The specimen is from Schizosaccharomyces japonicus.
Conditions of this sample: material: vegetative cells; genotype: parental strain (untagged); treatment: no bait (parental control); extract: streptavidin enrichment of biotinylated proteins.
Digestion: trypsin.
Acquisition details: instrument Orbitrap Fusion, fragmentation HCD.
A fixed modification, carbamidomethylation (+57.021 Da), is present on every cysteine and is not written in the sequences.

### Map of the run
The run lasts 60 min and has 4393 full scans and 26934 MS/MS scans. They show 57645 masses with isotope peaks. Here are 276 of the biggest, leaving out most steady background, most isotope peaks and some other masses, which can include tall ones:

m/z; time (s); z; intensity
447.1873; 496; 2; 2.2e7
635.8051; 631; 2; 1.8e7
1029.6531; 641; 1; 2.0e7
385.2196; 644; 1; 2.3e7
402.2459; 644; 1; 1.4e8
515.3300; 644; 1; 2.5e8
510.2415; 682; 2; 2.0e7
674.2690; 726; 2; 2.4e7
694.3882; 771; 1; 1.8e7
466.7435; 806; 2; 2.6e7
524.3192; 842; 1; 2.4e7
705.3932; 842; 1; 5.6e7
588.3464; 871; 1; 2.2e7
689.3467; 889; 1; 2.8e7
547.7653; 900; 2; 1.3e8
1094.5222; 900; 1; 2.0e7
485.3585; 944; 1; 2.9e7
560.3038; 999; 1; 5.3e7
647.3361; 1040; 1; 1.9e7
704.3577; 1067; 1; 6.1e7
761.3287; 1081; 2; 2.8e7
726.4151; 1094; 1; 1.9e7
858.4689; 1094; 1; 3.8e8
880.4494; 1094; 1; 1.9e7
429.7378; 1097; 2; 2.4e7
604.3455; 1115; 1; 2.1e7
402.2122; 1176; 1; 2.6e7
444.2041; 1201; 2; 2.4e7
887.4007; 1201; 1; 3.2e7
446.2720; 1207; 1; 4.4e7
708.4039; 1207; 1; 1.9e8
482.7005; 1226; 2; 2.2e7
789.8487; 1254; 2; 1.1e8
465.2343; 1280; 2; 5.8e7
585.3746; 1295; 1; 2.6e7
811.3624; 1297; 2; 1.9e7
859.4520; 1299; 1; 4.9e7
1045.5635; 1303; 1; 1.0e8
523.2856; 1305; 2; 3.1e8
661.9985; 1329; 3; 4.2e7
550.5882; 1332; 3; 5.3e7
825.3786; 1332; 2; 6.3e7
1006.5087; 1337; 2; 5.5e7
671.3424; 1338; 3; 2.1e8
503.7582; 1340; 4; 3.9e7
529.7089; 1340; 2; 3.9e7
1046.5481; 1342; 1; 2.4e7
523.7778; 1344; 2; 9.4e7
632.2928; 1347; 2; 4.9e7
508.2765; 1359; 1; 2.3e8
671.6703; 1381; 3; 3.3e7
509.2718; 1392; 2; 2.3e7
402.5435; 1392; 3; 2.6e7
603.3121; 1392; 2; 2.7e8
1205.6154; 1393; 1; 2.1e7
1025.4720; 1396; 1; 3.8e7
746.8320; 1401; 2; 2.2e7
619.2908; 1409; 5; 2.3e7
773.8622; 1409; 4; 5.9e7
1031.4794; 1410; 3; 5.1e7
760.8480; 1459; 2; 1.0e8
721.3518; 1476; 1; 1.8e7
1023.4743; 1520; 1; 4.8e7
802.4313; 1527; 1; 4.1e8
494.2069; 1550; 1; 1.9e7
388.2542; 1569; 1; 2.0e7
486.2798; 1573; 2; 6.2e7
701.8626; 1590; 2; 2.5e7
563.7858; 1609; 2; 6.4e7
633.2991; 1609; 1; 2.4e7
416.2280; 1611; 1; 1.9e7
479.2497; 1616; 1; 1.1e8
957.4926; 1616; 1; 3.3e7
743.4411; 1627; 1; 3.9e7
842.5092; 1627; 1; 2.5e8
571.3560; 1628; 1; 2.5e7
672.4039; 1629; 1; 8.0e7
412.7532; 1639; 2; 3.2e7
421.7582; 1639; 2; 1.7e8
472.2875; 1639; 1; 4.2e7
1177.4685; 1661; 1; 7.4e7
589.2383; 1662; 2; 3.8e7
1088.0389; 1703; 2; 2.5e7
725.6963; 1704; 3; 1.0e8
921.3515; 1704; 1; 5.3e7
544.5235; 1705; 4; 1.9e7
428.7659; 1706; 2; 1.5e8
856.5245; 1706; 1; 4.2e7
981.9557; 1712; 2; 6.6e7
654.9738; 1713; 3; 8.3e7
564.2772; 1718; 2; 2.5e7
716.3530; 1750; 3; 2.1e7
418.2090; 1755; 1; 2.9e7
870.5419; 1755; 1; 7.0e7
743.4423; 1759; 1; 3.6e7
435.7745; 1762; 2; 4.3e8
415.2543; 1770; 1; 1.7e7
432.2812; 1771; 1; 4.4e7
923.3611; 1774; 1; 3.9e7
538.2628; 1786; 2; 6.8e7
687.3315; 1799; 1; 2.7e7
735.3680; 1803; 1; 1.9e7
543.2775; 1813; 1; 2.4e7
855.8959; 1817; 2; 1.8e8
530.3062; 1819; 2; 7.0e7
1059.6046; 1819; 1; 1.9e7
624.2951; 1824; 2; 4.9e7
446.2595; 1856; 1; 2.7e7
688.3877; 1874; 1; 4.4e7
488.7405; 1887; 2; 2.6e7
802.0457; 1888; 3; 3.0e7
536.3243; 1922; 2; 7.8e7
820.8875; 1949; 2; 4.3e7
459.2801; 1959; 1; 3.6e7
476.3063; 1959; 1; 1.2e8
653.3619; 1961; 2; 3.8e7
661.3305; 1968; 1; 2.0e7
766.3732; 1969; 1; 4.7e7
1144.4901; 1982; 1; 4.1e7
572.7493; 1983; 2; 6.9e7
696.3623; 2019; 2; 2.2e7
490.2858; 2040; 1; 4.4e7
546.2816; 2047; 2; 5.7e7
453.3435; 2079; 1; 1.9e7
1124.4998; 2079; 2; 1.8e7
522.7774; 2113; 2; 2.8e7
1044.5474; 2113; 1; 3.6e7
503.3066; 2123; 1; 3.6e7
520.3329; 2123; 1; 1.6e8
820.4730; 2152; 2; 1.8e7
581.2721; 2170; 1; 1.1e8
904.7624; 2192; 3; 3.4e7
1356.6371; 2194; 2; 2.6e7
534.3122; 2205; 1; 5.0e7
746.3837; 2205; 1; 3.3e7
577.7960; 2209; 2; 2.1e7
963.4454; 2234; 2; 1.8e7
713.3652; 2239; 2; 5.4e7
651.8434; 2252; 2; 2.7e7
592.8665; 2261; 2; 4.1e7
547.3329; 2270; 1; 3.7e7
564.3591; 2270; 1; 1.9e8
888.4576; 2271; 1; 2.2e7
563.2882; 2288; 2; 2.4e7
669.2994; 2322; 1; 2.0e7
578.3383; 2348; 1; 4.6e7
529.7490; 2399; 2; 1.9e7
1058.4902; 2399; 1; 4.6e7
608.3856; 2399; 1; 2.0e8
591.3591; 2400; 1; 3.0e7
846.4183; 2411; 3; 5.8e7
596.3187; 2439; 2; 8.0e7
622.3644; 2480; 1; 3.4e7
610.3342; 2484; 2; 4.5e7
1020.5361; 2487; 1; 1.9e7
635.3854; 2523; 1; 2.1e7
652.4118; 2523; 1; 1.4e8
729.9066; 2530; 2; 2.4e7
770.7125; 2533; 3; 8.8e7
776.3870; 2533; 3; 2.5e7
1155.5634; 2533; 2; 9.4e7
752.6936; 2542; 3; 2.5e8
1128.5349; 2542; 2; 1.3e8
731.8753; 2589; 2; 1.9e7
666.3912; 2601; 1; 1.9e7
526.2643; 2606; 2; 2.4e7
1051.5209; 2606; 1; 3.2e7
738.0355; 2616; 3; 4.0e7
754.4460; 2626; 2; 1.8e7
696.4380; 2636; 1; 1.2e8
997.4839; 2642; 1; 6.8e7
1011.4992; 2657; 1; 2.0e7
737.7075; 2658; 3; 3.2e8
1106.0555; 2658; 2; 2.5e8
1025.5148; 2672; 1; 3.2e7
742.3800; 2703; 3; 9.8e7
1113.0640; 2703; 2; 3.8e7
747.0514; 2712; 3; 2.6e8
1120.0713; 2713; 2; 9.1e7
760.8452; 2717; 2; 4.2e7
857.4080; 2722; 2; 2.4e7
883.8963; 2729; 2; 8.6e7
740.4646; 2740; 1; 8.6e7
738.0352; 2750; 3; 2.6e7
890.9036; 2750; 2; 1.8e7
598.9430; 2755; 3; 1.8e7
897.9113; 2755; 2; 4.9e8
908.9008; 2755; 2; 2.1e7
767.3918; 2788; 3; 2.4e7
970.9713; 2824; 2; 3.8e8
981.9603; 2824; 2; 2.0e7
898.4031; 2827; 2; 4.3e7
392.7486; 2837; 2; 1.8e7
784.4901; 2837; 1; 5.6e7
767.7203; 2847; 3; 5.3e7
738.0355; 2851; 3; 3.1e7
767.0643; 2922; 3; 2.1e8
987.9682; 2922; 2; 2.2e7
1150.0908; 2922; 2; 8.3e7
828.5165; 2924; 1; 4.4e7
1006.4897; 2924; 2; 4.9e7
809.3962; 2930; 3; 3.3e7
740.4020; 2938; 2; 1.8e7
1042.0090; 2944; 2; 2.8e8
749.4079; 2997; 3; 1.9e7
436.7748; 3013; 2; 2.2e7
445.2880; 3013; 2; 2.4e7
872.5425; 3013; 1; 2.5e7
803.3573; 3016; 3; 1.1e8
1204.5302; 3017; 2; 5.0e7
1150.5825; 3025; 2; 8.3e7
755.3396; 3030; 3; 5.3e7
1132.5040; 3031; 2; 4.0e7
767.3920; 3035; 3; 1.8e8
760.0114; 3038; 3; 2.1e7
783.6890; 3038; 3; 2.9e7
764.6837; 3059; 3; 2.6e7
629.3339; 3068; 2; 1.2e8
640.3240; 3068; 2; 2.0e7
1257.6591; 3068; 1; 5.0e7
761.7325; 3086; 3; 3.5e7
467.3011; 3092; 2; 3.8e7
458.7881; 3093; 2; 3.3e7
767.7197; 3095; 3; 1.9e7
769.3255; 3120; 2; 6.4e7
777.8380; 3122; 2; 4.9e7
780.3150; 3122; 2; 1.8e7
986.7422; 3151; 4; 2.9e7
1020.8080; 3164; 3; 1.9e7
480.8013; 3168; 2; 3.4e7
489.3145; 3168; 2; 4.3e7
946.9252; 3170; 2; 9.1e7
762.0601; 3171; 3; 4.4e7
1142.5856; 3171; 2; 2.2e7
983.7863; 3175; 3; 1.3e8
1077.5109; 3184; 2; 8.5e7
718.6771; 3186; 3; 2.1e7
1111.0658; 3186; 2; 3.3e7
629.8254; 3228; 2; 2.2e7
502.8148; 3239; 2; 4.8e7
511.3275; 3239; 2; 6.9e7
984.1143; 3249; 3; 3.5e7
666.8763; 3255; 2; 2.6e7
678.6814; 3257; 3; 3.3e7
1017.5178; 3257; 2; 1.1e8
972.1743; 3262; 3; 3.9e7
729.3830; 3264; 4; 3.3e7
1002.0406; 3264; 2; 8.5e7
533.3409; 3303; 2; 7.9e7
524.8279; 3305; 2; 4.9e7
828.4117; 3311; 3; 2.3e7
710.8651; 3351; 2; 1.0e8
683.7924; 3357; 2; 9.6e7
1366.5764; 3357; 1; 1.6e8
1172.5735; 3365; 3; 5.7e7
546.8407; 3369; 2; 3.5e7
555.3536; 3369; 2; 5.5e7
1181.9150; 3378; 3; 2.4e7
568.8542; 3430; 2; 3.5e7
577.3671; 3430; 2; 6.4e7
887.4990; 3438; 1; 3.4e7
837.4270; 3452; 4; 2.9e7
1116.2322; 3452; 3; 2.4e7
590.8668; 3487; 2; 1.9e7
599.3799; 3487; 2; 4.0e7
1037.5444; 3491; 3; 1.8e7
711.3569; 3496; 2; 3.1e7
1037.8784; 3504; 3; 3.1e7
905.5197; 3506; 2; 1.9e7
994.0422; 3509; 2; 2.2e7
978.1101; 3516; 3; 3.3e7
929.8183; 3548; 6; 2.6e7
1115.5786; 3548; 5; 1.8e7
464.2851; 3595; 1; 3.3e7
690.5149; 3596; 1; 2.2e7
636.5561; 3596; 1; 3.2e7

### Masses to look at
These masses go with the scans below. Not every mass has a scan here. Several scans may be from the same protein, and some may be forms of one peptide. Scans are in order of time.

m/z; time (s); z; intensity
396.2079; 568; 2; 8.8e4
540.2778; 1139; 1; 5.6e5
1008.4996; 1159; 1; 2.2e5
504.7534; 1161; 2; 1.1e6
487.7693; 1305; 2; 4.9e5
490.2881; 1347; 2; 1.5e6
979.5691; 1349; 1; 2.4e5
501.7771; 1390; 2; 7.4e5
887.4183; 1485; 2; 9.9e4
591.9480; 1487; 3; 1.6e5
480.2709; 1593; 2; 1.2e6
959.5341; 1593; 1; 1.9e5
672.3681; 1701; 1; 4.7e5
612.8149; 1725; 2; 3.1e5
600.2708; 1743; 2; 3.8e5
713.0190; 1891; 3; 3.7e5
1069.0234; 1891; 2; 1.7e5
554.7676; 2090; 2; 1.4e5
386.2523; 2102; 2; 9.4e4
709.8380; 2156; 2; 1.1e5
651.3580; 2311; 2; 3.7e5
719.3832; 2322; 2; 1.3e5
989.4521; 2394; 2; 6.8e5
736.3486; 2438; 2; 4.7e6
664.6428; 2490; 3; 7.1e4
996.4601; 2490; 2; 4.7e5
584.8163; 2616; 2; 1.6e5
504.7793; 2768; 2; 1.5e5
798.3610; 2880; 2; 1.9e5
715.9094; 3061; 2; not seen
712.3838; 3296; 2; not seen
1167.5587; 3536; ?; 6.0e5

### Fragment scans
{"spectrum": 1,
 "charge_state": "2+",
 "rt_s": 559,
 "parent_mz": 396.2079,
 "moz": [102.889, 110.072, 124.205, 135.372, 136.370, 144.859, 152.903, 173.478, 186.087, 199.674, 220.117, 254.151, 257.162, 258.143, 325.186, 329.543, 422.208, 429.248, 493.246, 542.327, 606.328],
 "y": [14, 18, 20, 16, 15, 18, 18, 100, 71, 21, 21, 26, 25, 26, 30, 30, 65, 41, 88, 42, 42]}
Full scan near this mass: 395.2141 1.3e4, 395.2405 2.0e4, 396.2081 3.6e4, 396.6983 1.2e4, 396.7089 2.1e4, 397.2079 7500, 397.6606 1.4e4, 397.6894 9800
Peak assignments:
b2 186.087
y2-H2O 257.162
y2-NH3 258.143
y3 422.208
y4-CH4SO 429.248
y4 493.246
y5-CH4SO 542.327
y5 606.328
Ranking:
* ANLAM(+15.99)QK	favoured

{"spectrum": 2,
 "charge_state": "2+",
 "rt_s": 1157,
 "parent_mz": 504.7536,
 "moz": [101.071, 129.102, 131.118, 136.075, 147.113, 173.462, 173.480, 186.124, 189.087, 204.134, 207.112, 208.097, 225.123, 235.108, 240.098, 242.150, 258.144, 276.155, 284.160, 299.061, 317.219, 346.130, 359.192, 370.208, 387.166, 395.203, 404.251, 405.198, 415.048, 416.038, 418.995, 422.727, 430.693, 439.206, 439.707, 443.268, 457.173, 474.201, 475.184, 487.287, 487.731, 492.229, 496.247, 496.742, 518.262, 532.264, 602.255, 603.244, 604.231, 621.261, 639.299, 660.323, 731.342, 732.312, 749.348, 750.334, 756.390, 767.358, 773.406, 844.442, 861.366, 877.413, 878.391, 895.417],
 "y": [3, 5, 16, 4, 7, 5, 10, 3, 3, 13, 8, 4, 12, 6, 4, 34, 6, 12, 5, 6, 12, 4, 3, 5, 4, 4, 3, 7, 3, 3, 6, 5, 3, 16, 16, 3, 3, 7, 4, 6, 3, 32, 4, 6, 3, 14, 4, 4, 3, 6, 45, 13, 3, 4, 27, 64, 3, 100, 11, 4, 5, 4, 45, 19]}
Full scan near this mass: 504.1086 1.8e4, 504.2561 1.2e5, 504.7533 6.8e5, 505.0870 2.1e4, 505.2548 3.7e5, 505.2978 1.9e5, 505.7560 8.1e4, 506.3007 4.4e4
Peak assignments:
imm Q 101.071
y1-H2O 129.102
y1 147.113
b2-NH3 225.123
b2 242.150
y2-H2O 258.144
y2 276.155
b3 370.208
y3 405.198
y7-H2O²⁺ 439.206
y7-H2O²⁺ 13C 439.707
y4 492.229
y5 639.299
y6-H2O 749.348
y6-NH3 750.334
y6 767.358
y7-H2O 877.413
y7-NH3 878.391
y7 895.417
Ranking:
* LQQFSEEK	secure
Probable second peptide in the scan: YALQHGYR [z=2] - b2 235.108, y3 395.203, y4 532.264, y5 660.323, y6 773.406, y7 844.442

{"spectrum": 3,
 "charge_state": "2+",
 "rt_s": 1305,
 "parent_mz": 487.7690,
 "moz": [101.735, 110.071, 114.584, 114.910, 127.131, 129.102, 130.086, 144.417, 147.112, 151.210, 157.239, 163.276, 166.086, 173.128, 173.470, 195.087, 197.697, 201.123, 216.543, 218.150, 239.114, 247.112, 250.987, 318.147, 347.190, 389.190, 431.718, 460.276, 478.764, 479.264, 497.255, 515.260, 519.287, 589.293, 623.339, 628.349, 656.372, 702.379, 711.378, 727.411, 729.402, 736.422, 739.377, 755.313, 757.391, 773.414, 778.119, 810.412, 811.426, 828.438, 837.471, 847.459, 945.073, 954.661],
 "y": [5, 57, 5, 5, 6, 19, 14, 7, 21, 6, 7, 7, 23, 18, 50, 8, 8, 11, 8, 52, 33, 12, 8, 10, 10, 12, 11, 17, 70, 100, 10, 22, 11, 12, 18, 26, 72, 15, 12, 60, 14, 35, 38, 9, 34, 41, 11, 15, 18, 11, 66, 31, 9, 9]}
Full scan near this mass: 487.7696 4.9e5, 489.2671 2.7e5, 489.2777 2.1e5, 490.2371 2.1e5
Peak assignments:
imm H 110.071
y1-H2O 129.102
y1-NH3 130.086
y1 147.112
y2-NH3 201.123
y2 218.150
b2 239.114
y3 347.190
y4 460.276
precursor-H2O²⁺ 478.764
b4-H2O 497.255
b4 515.260
y5 623.339
b5 628.349
y6 736.422
b6-H2O 739.377
b6 757.391
b7-H2O 810.412
y7 837.471
Ranking:
* HTLYLEAK	secure

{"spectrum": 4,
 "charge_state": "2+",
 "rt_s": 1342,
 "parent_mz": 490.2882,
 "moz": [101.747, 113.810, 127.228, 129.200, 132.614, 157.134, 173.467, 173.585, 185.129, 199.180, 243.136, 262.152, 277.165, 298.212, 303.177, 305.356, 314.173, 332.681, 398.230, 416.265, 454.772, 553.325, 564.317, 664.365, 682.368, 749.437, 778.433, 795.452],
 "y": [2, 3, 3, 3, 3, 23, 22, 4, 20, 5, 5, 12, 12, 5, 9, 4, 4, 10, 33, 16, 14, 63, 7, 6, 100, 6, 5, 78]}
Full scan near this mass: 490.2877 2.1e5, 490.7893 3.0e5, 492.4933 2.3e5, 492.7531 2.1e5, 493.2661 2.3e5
Peak assignments:
a2 157.134
b2 185.129
int(IE) 243.136
y4²⁺ 277.165
b3 298.212
y2 303.177
y5-H2O²⁺ 332.681
y6²⁺ 398.230
y3 416.265
y7²⁺ 454.772
y4 553.325
b5 564.317
y5 682.368
y6 795.452
Ranking:
* ALIEHIQR	secure

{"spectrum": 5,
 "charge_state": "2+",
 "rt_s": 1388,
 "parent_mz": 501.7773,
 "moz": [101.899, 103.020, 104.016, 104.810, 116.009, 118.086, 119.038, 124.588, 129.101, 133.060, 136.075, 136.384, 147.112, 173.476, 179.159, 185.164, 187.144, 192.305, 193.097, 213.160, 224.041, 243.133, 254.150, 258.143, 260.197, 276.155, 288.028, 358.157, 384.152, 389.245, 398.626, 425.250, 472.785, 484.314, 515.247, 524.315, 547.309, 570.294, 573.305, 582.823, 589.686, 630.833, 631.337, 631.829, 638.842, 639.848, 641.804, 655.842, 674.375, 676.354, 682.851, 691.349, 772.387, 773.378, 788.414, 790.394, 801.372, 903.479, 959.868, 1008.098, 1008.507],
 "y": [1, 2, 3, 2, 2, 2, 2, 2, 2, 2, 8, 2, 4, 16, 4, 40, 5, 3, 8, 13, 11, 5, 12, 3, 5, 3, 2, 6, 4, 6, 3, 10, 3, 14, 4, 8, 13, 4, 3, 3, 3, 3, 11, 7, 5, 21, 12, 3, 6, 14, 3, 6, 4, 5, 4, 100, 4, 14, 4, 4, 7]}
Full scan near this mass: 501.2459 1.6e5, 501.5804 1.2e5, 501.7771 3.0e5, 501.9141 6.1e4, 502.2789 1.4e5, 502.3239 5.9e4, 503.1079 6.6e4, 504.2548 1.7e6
Peak assignments:
y1-H2O 129.101
y1 147.112
a2 185.164
b2 213.160
int(LE) 243.133
y2-H2O 258.143
y2 276.155
y5 547.309
y6 676.354
y7-H2O 772.387
y7 790.394
y8 903.479
Ranking:
* VINESALEK	secure

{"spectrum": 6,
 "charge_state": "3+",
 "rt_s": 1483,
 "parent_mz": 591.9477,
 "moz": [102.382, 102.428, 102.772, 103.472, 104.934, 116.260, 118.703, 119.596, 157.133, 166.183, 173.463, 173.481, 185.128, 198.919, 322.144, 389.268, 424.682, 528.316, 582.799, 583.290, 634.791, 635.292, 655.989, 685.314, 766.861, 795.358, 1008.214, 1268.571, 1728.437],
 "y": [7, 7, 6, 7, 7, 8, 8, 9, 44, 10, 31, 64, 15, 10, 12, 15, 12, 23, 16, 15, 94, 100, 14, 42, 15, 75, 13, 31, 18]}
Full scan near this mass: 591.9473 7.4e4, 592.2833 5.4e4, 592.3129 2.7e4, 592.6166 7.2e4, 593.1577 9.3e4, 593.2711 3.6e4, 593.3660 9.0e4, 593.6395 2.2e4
Peak assignments:
a2 157.133
b2 185.128
y11²⁺ 634.791
y11²⁺ 13C 635.292
y12²⁺ 685.314
y14²⁺ 795.358
y11 1268.571
Ranking:
* ALGYTPEEEHAENVSK	probable

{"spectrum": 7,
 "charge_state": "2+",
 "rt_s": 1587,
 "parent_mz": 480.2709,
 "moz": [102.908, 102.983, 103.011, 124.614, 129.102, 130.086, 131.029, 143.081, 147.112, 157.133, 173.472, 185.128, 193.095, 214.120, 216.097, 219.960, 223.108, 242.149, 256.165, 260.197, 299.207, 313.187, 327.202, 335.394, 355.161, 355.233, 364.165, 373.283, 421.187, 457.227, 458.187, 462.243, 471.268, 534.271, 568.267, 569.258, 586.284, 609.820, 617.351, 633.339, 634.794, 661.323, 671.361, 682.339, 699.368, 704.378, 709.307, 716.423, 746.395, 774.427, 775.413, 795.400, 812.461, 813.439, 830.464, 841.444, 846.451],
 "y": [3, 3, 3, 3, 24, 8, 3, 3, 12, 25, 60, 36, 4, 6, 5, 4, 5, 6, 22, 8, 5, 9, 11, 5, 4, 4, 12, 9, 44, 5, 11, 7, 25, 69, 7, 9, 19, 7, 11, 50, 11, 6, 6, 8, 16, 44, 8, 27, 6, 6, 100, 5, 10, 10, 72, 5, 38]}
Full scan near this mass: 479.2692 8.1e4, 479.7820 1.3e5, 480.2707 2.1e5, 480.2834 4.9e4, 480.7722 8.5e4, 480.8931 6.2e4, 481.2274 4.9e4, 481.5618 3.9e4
Peak assignments:
y1-H2O 129.102
y1-NH3 130.086
int(AA) 143.081
y1 147.112
a2 157.133
b2 185.128
int(AAA) 214.120
int(AAV) 242.149
b3 256.165
a4 299.207
int(AAAV) 313.187
b4 327.202
int(AAVL) 355.233
y3 364.165
y4 421.187
precursor-H2O²⁺ 471.268
y5 534.271
y6 633.339
y7 704.378
y8 775.413
y9 846.451
Ranking:
* LAAAVLGCGK	secure

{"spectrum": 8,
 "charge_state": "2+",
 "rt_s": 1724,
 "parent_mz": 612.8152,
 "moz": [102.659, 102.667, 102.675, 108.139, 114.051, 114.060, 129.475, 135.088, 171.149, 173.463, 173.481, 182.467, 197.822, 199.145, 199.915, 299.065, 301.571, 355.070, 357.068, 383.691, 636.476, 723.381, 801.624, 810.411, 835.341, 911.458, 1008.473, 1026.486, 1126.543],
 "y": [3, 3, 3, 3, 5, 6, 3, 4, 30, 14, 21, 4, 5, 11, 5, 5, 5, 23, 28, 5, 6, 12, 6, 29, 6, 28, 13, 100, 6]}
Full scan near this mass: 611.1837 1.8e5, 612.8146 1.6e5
Peak assignments:
a2 171.149
b2 199.145
y6 723.381
y7 810.411
y8 911.458
y9-H2O 1008.473
y9 1026.486
Ranking:
* VVDTSSNFISR	probable

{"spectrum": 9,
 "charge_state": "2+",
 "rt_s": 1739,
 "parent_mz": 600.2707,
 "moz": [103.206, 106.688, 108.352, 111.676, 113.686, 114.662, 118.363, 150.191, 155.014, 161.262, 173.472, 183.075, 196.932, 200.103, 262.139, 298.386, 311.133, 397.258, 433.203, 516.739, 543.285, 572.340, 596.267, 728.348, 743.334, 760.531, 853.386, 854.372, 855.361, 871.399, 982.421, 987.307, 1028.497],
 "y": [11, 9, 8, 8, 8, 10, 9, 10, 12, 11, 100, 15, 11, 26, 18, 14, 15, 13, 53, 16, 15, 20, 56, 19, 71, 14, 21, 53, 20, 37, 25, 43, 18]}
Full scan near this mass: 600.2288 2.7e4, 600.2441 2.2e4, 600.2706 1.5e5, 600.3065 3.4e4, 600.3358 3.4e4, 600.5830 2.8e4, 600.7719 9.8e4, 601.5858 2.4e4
Peak assignments:
b2-H2O 183.075
int(AQ) 200.103
y2 262.139
b3-H2O 311.133
y4 433.203
y5 596.267
y6 743.334
y7-H2O 853.386
y7-NH3 854.372
y7 871.399
y8-NH3 982.421
Ranking:
* (+42.01)-SAQQFYGNDK	secure

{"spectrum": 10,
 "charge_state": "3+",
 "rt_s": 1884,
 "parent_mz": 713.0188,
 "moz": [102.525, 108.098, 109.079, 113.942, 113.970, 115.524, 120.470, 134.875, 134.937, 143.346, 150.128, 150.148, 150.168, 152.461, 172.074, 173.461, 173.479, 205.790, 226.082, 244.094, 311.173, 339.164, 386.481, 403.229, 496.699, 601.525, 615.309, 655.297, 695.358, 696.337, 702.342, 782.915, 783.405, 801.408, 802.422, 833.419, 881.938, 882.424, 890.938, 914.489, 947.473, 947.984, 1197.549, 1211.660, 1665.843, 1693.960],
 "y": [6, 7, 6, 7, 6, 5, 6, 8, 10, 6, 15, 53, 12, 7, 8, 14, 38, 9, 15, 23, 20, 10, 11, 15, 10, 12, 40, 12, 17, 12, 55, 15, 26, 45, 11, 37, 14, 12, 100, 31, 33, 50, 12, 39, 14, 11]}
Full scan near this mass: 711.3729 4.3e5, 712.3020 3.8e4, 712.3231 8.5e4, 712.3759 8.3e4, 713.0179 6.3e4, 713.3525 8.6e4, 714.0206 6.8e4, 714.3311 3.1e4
Peak assignments:
b2-H2O 226.082
b2 244.094
b3-H2O 339.164
y5 403.229
y7 615.309
y8 702.342
y9-H2O 783.405
y9 801.408
y17²⁺ 833.419
y18-H2O²⁺ 881.938
y18-NH3²⁺ 882.424
y18²⁺ 890.938
y10 914.489
y19²⁺ 947.473
y13 1211.660
y17 1665.843
Ranking:
* ENIDTDTHPTVIVSPDAGGAK	secure

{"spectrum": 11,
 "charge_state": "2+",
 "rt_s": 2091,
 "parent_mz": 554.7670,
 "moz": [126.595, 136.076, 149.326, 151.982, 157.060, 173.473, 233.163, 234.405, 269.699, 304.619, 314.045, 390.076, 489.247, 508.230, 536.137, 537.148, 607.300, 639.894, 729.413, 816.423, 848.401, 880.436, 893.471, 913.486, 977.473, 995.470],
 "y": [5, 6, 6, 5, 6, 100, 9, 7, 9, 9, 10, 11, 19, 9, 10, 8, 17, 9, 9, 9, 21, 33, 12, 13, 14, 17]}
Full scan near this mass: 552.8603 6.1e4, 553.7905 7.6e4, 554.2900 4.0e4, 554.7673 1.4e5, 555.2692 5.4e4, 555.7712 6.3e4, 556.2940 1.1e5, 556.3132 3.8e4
Peak assignments:
y8²⁺ 489.247
y3 508.230
y4 607.300
y7 880.436
y8-CH4SO 913.486
y8 977.473
Ranking:
* MPSSVVWM(+15.99)R	favoured

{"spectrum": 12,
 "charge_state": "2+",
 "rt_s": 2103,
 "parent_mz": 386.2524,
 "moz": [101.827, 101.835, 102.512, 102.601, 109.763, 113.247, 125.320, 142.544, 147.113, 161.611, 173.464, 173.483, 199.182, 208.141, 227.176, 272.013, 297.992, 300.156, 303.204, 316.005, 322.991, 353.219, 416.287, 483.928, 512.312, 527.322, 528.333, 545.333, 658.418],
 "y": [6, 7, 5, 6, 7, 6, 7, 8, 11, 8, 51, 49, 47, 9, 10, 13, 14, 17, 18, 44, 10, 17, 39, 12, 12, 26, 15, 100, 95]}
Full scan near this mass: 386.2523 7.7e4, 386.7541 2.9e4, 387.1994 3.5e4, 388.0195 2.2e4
Peak assignments:
y1 147.113
a2 199.182
b2 227.176
int(ELG) 300.156
y3 303.204
y4 416.287
y5-H2O 527.322
y5 545.333
y6 658.418
Ranking:
* LLELGVK	secure

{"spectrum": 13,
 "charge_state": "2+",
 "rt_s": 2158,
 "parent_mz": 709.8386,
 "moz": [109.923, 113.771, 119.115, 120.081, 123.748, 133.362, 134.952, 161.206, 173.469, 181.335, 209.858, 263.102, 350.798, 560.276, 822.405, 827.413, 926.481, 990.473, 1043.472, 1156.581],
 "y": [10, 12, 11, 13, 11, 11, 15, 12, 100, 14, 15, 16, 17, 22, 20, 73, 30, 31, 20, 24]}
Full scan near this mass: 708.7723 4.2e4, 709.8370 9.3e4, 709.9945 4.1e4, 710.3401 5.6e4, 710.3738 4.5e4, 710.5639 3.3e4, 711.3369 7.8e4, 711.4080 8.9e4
Peak assignments:
imm F 120.081
b2 263.102
y7 827.413
y8 926.481
y10 1156.581
Ranking:
* FDETVYTSTIDK	probable

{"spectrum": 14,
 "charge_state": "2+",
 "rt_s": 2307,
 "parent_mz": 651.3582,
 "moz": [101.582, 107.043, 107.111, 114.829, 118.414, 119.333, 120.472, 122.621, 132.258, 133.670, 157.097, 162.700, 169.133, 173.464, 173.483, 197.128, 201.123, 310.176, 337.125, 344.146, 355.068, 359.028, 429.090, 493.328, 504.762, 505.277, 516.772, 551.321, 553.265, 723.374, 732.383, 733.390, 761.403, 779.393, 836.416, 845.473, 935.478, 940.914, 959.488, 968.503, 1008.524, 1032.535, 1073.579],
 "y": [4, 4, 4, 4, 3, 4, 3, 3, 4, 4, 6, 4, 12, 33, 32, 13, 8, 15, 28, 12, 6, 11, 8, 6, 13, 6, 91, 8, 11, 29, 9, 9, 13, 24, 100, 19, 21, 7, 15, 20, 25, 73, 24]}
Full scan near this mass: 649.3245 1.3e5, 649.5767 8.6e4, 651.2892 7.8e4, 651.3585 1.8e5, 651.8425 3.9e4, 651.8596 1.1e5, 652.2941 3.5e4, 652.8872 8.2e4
Peak assignments:
b2 157.097
int(PV-CO) 169.133
int(PV) 197.128
int(TV) 201.123
y2 310.176
y10²⁺ 516.772
int(PVGPTV) 551.321
y7 779.393
y8 836.416
y9 935.478
y10 1032.535
Ranking:
* VGIPVGPTVGDYK	secure

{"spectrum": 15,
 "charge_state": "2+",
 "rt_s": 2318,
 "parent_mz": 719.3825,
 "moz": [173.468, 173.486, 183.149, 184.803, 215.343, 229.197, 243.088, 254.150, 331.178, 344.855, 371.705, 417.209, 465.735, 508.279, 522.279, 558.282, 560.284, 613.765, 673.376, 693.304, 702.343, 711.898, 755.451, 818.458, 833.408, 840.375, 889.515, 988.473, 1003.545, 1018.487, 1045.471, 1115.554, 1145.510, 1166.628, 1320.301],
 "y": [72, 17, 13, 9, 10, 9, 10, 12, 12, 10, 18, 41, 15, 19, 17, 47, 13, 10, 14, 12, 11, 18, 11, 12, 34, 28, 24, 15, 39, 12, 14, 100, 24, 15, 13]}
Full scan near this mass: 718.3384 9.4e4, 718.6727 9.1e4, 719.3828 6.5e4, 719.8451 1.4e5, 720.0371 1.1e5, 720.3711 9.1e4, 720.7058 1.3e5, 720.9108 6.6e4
Peak assignments:
b3-H2O 254.150
b4-H2O 417.209
b7-NH3 702.343
y7 818.458
y8 889.515
y9 1003.545
y10 1166.628
Ranking:
* ASLYNAVTLEQTK	probable

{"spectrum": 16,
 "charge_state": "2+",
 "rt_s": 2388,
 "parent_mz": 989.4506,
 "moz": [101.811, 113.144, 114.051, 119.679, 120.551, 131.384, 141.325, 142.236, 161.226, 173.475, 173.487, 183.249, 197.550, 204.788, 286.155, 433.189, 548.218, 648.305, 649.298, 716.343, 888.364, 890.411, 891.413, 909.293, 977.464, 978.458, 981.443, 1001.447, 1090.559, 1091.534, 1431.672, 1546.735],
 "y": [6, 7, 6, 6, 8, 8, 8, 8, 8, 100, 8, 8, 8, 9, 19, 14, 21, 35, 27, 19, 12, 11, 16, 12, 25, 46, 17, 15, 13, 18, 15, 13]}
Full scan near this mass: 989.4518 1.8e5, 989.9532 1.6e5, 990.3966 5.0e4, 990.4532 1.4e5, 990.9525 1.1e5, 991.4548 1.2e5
Peak assignments:
b2 286.155
b3 433.189
b4 548.218
y6 648.305
b7 888.364
y9 977.464
b8 1001.447
y10 1090.559
Ranking:
* VWM(+15.99)DPNEISEISNANSR	probable

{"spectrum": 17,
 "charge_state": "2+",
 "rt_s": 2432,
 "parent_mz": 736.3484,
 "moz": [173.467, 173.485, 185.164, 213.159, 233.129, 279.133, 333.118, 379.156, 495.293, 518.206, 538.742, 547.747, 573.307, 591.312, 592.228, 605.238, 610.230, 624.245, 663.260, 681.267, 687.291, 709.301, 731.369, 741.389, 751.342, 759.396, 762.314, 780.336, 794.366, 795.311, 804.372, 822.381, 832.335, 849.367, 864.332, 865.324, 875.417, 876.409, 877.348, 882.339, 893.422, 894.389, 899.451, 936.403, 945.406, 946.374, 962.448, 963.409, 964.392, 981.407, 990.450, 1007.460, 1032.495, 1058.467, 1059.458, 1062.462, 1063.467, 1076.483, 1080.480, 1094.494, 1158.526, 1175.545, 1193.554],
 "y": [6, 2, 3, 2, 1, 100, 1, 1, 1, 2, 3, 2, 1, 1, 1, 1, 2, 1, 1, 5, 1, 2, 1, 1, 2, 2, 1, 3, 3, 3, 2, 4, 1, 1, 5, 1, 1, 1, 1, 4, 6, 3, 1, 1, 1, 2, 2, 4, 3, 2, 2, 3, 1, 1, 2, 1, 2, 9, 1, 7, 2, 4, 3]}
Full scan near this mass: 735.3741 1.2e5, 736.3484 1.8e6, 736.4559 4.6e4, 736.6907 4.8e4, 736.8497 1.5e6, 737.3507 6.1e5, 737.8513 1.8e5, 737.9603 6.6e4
Peak assignments: nothing assigned
Ranking: unidentified

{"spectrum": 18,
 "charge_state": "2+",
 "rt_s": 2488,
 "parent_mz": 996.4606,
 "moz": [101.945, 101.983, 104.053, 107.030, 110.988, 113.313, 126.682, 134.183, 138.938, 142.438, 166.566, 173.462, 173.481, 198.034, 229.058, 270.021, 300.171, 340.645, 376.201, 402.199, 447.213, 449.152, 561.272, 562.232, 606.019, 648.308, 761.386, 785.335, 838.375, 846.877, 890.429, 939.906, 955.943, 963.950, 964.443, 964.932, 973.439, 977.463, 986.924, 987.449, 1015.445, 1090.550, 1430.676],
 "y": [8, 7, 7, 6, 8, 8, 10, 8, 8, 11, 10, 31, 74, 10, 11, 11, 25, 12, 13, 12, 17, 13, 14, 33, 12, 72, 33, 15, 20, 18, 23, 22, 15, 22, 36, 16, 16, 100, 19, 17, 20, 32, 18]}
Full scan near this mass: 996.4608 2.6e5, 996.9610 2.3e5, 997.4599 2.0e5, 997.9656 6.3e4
Peak assignments:
imm M 104.053
b2 300.171
b3 447.213
int(WM(+15.99)D) 449.152
y5 561.272
b4 562.232
y6 648.308
y7 761.386
y15-NH3²⁺ 838.375
y15²⁺ 846.877
y8 890.429
y16²⁺ 939.906
y9 977.463
precursor-H2O²⁺ 987.449
b8 1015.445
y10 1090.550
y13 1430.676
Ranking:
* IWM(+15.99)DPNEISEISNANSR	secure

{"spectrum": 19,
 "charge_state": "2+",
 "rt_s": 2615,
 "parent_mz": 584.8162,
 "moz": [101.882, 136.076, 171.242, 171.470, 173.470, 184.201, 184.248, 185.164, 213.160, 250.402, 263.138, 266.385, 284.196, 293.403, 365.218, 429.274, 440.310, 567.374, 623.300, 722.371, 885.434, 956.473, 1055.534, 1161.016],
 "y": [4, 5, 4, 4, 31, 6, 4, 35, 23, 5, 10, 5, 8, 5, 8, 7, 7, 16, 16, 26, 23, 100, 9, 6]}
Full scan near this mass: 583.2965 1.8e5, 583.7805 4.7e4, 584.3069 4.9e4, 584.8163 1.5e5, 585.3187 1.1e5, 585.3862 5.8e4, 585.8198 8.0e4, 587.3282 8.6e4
Peak assignments:
imm Y 136.076
a2 185.164
b2 213.160
int(YV) 263.138
b3 284.196
y3 365.218
y5 623.300
y6 722.371
y7 885.434
y8 956.473
y9 1055.534
Ranking:
* LVAYVEEFAK	secure

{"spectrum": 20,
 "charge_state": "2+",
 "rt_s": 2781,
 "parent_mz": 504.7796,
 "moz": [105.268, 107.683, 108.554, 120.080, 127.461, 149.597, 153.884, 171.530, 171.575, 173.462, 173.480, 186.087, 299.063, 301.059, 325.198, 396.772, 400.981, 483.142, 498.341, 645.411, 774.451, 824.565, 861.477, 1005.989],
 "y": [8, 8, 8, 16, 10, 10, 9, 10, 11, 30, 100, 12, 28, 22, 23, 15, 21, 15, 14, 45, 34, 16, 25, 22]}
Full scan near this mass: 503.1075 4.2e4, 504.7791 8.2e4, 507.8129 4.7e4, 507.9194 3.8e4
Peak assignments:
imm F 120.080
y4 498.341
y5 645.411
y6 774.451
y7 861.477
Ranking:
* FSEFLIPR	probable

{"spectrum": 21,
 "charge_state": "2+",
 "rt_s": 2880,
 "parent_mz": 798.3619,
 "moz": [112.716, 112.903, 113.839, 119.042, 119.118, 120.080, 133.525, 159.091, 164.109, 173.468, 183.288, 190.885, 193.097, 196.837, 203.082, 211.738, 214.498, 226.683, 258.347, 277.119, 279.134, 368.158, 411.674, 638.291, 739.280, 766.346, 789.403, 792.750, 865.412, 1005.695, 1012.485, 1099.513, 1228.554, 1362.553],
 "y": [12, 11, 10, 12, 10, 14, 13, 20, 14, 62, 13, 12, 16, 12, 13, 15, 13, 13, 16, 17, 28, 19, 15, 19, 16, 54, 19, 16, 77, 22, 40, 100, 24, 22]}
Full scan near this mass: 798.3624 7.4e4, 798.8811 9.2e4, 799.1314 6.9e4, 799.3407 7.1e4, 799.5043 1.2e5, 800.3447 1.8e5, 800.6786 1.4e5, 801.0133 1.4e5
Peak assignments:
imm F 120.080
a2 193.097
b2-H2O 203.082
int(FE) 277.119
b3 368.158
y5 638.291
y6 766.346
y7 865.412
y8 1012.485
y9 1099.513
y10 1228.554
Ranking:
* GYFESFVQNDYAR	secure

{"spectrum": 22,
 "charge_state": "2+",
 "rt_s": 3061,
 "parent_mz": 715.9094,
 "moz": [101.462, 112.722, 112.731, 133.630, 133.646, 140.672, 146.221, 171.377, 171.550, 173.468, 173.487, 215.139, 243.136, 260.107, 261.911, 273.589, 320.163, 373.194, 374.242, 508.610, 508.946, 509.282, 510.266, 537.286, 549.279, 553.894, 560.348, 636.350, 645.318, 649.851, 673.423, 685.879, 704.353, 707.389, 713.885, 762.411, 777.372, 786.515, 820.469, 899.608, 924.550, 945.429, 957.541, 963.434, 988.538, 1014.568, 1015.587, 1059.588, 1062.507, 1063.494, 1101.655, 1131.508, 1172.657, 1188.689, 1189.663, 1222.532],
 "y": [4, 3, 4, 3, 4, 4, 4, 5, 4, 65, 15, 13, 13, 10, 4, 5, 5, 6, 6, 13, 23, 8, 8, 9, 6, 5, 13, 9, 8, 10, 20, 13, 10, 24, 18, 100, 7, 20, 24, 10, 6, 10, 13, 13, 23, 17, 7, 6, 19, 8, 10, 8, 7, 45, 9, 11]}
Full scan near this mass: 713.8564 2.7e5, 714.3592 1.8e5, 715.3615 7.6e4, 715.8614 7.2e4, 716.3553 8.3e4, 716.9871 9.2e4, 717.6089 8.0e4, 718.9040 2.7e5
Peak assignments:
a2 215.139
b2 243.136
y4 374.242
y6 560.348
b6 645.318
y7 673.423
precursor-NH3²⁺ 707.389
y8 786.515
y9 899.608
y11 1101.655
y12 1188.689
Ranking:
* IESSDLILSVGGLK	secure
Probable second peptide in the scan: EAGVHPGEWVCIPGAGGGLGHLAVQYAR [z=4] - y4 537.286, y5 636.350, y7 820.469, b9 963.434, b10 1062.507, b11 1222.532

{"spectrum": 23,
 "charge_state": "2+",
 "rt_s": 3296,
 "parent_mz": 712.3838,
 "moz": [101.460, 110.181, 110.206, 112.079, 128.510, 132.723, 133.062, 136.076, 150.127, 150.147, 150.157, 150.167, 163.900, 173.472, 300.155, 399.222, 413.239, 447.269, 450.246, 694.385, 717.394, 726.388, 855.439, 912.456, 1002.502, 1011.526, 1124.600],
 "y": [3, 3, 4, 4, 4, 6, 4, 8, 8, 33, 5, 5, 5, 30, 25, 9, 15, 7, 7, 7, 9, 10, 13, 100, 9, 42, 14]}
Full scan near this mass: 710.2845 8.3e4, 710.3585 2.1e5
Peak assignments:
imm Y 136.076
b3 300.155
int(LVGE) 399.222
b4 413.239
y3 450.246
y5 726.388
y6 855.439
y7 912.456
y8 1011.526
y9 1124.600
Ranking:
* GEILVGEYLFQR	secure

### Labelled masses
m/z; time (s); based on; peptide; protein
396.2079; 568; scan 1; ANLAM(+15.99)QK (uncertain); a variant or close relative of rpl19b, if the peptide is right
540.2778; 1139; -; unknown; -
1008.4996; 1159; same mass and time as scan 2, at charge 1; LQQFSEEK; rpl19b
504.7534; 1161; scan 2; LQQFSEEK; rpl19b
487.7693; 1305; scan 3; HTLYLEAK; rpl19b
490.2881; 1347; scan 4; ALIEHIQR; rpl19b
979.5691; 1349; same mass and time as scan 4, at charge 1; ALIEHIQR; rpl19b
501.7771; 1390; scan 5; VINESALEK; Ribose-phosphate pyrophosphokinase 2 (B6K545)
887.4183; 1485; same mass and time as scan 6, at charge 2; ALGYTPEEEHAENVSK; mrt4
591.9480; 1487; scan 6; ALGYTPEEEHAENVSK; mrt4
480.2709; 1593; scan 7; LAAAVLGCGK; rpl19b
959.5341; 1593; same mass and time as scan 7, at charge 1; LAAAVLGCGK; rpl19b
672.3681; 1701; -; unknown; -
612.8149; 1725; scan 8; VVDTSSNFISR; ser1
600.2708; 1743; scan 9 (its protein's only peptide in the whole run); (+42.01)-SAQQFYGNDK; uvi15 (rests on one peptide)
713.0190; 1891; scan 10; ENIDTDTHPTVIVSPDAGGAK; Ribose-phosphate pyrophosphokinase 2 (B6K545)
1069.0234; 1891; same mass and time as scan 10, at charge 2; ENIDTDTHPTVIVSPDAGGAK; Ribose-phosphate pyrophosphokinase 2 (B6K545)
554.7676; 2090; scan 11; MPSSVVWM(+15.99)R (uncertain); rpl19b, if the peptide is right
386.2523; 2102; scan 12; LLELGVK; pdc202
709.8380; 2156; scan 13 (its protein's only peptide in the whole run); FDETVYTSTIDK; ath1 (rests on one peptide)
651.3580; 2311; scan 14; VGIPVGPTVGDYK; ser1
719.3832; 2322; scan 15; ASLYNAVTLEQTK; ser1
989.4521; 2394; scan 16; VWM(+15.99)DPNEISEISNANSR; rpl19b
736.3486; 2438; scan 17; unknown; -
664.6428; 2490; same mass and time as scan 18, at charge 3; IWM(+15.99)DPNEISEISNANSR; a variant or close relative of rpl19b
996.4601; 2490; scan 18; IWM(+15.99)DPNEISEISNANSR; a variant or close relative of rpl19b
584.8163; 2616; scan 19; LVAYVEEFAK; ser1
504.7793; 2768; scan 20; FSEFLIPR; pdc202
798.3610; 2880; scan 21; GYFESFVQNDYAR; mrt4
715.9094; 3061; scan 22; IESSDLILSVGGLK; pdc202
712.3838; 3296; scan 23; GEILVGEYLFQR; pdc202
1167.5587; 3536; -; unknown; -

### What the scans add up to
- Scans 2, 3, 4, 7, 16 and 18: 6 peptides of 60S ribosomal protein L19 (rpl19b, B6JWI9) or of its close relatives. Scans 1 and 11 may belong here too.
- Scans 5 and 10: 2 peptides of Ribose-phosphate pyrophosphokinase 2 (SJAG_03811, B6K545). These scans cover residues 159-179 and 263-271 of its 321 residues.
- Scans 6 and 21: 2 peptides of Ribosome assembly factor mrt4 (mrt4, B6K4B2). These scans cover residues 76-91 and 114-126 of its 242 residues.
- Scans 8, 14, 15 and 19: 4 peptides of Phosphoserine aminotransferase (ser1, B6K167). These scans cover residues 190-200, 244-256, 363-375 and 377-386 of its 388 residues.
- Scans 12, 20, 22 and 23: 4 peptides of Pyruvate decarboxylase (pdc202, B6K2U3). These scans cover residues 5-23, 281-294 and 381-388 of its 571 residues.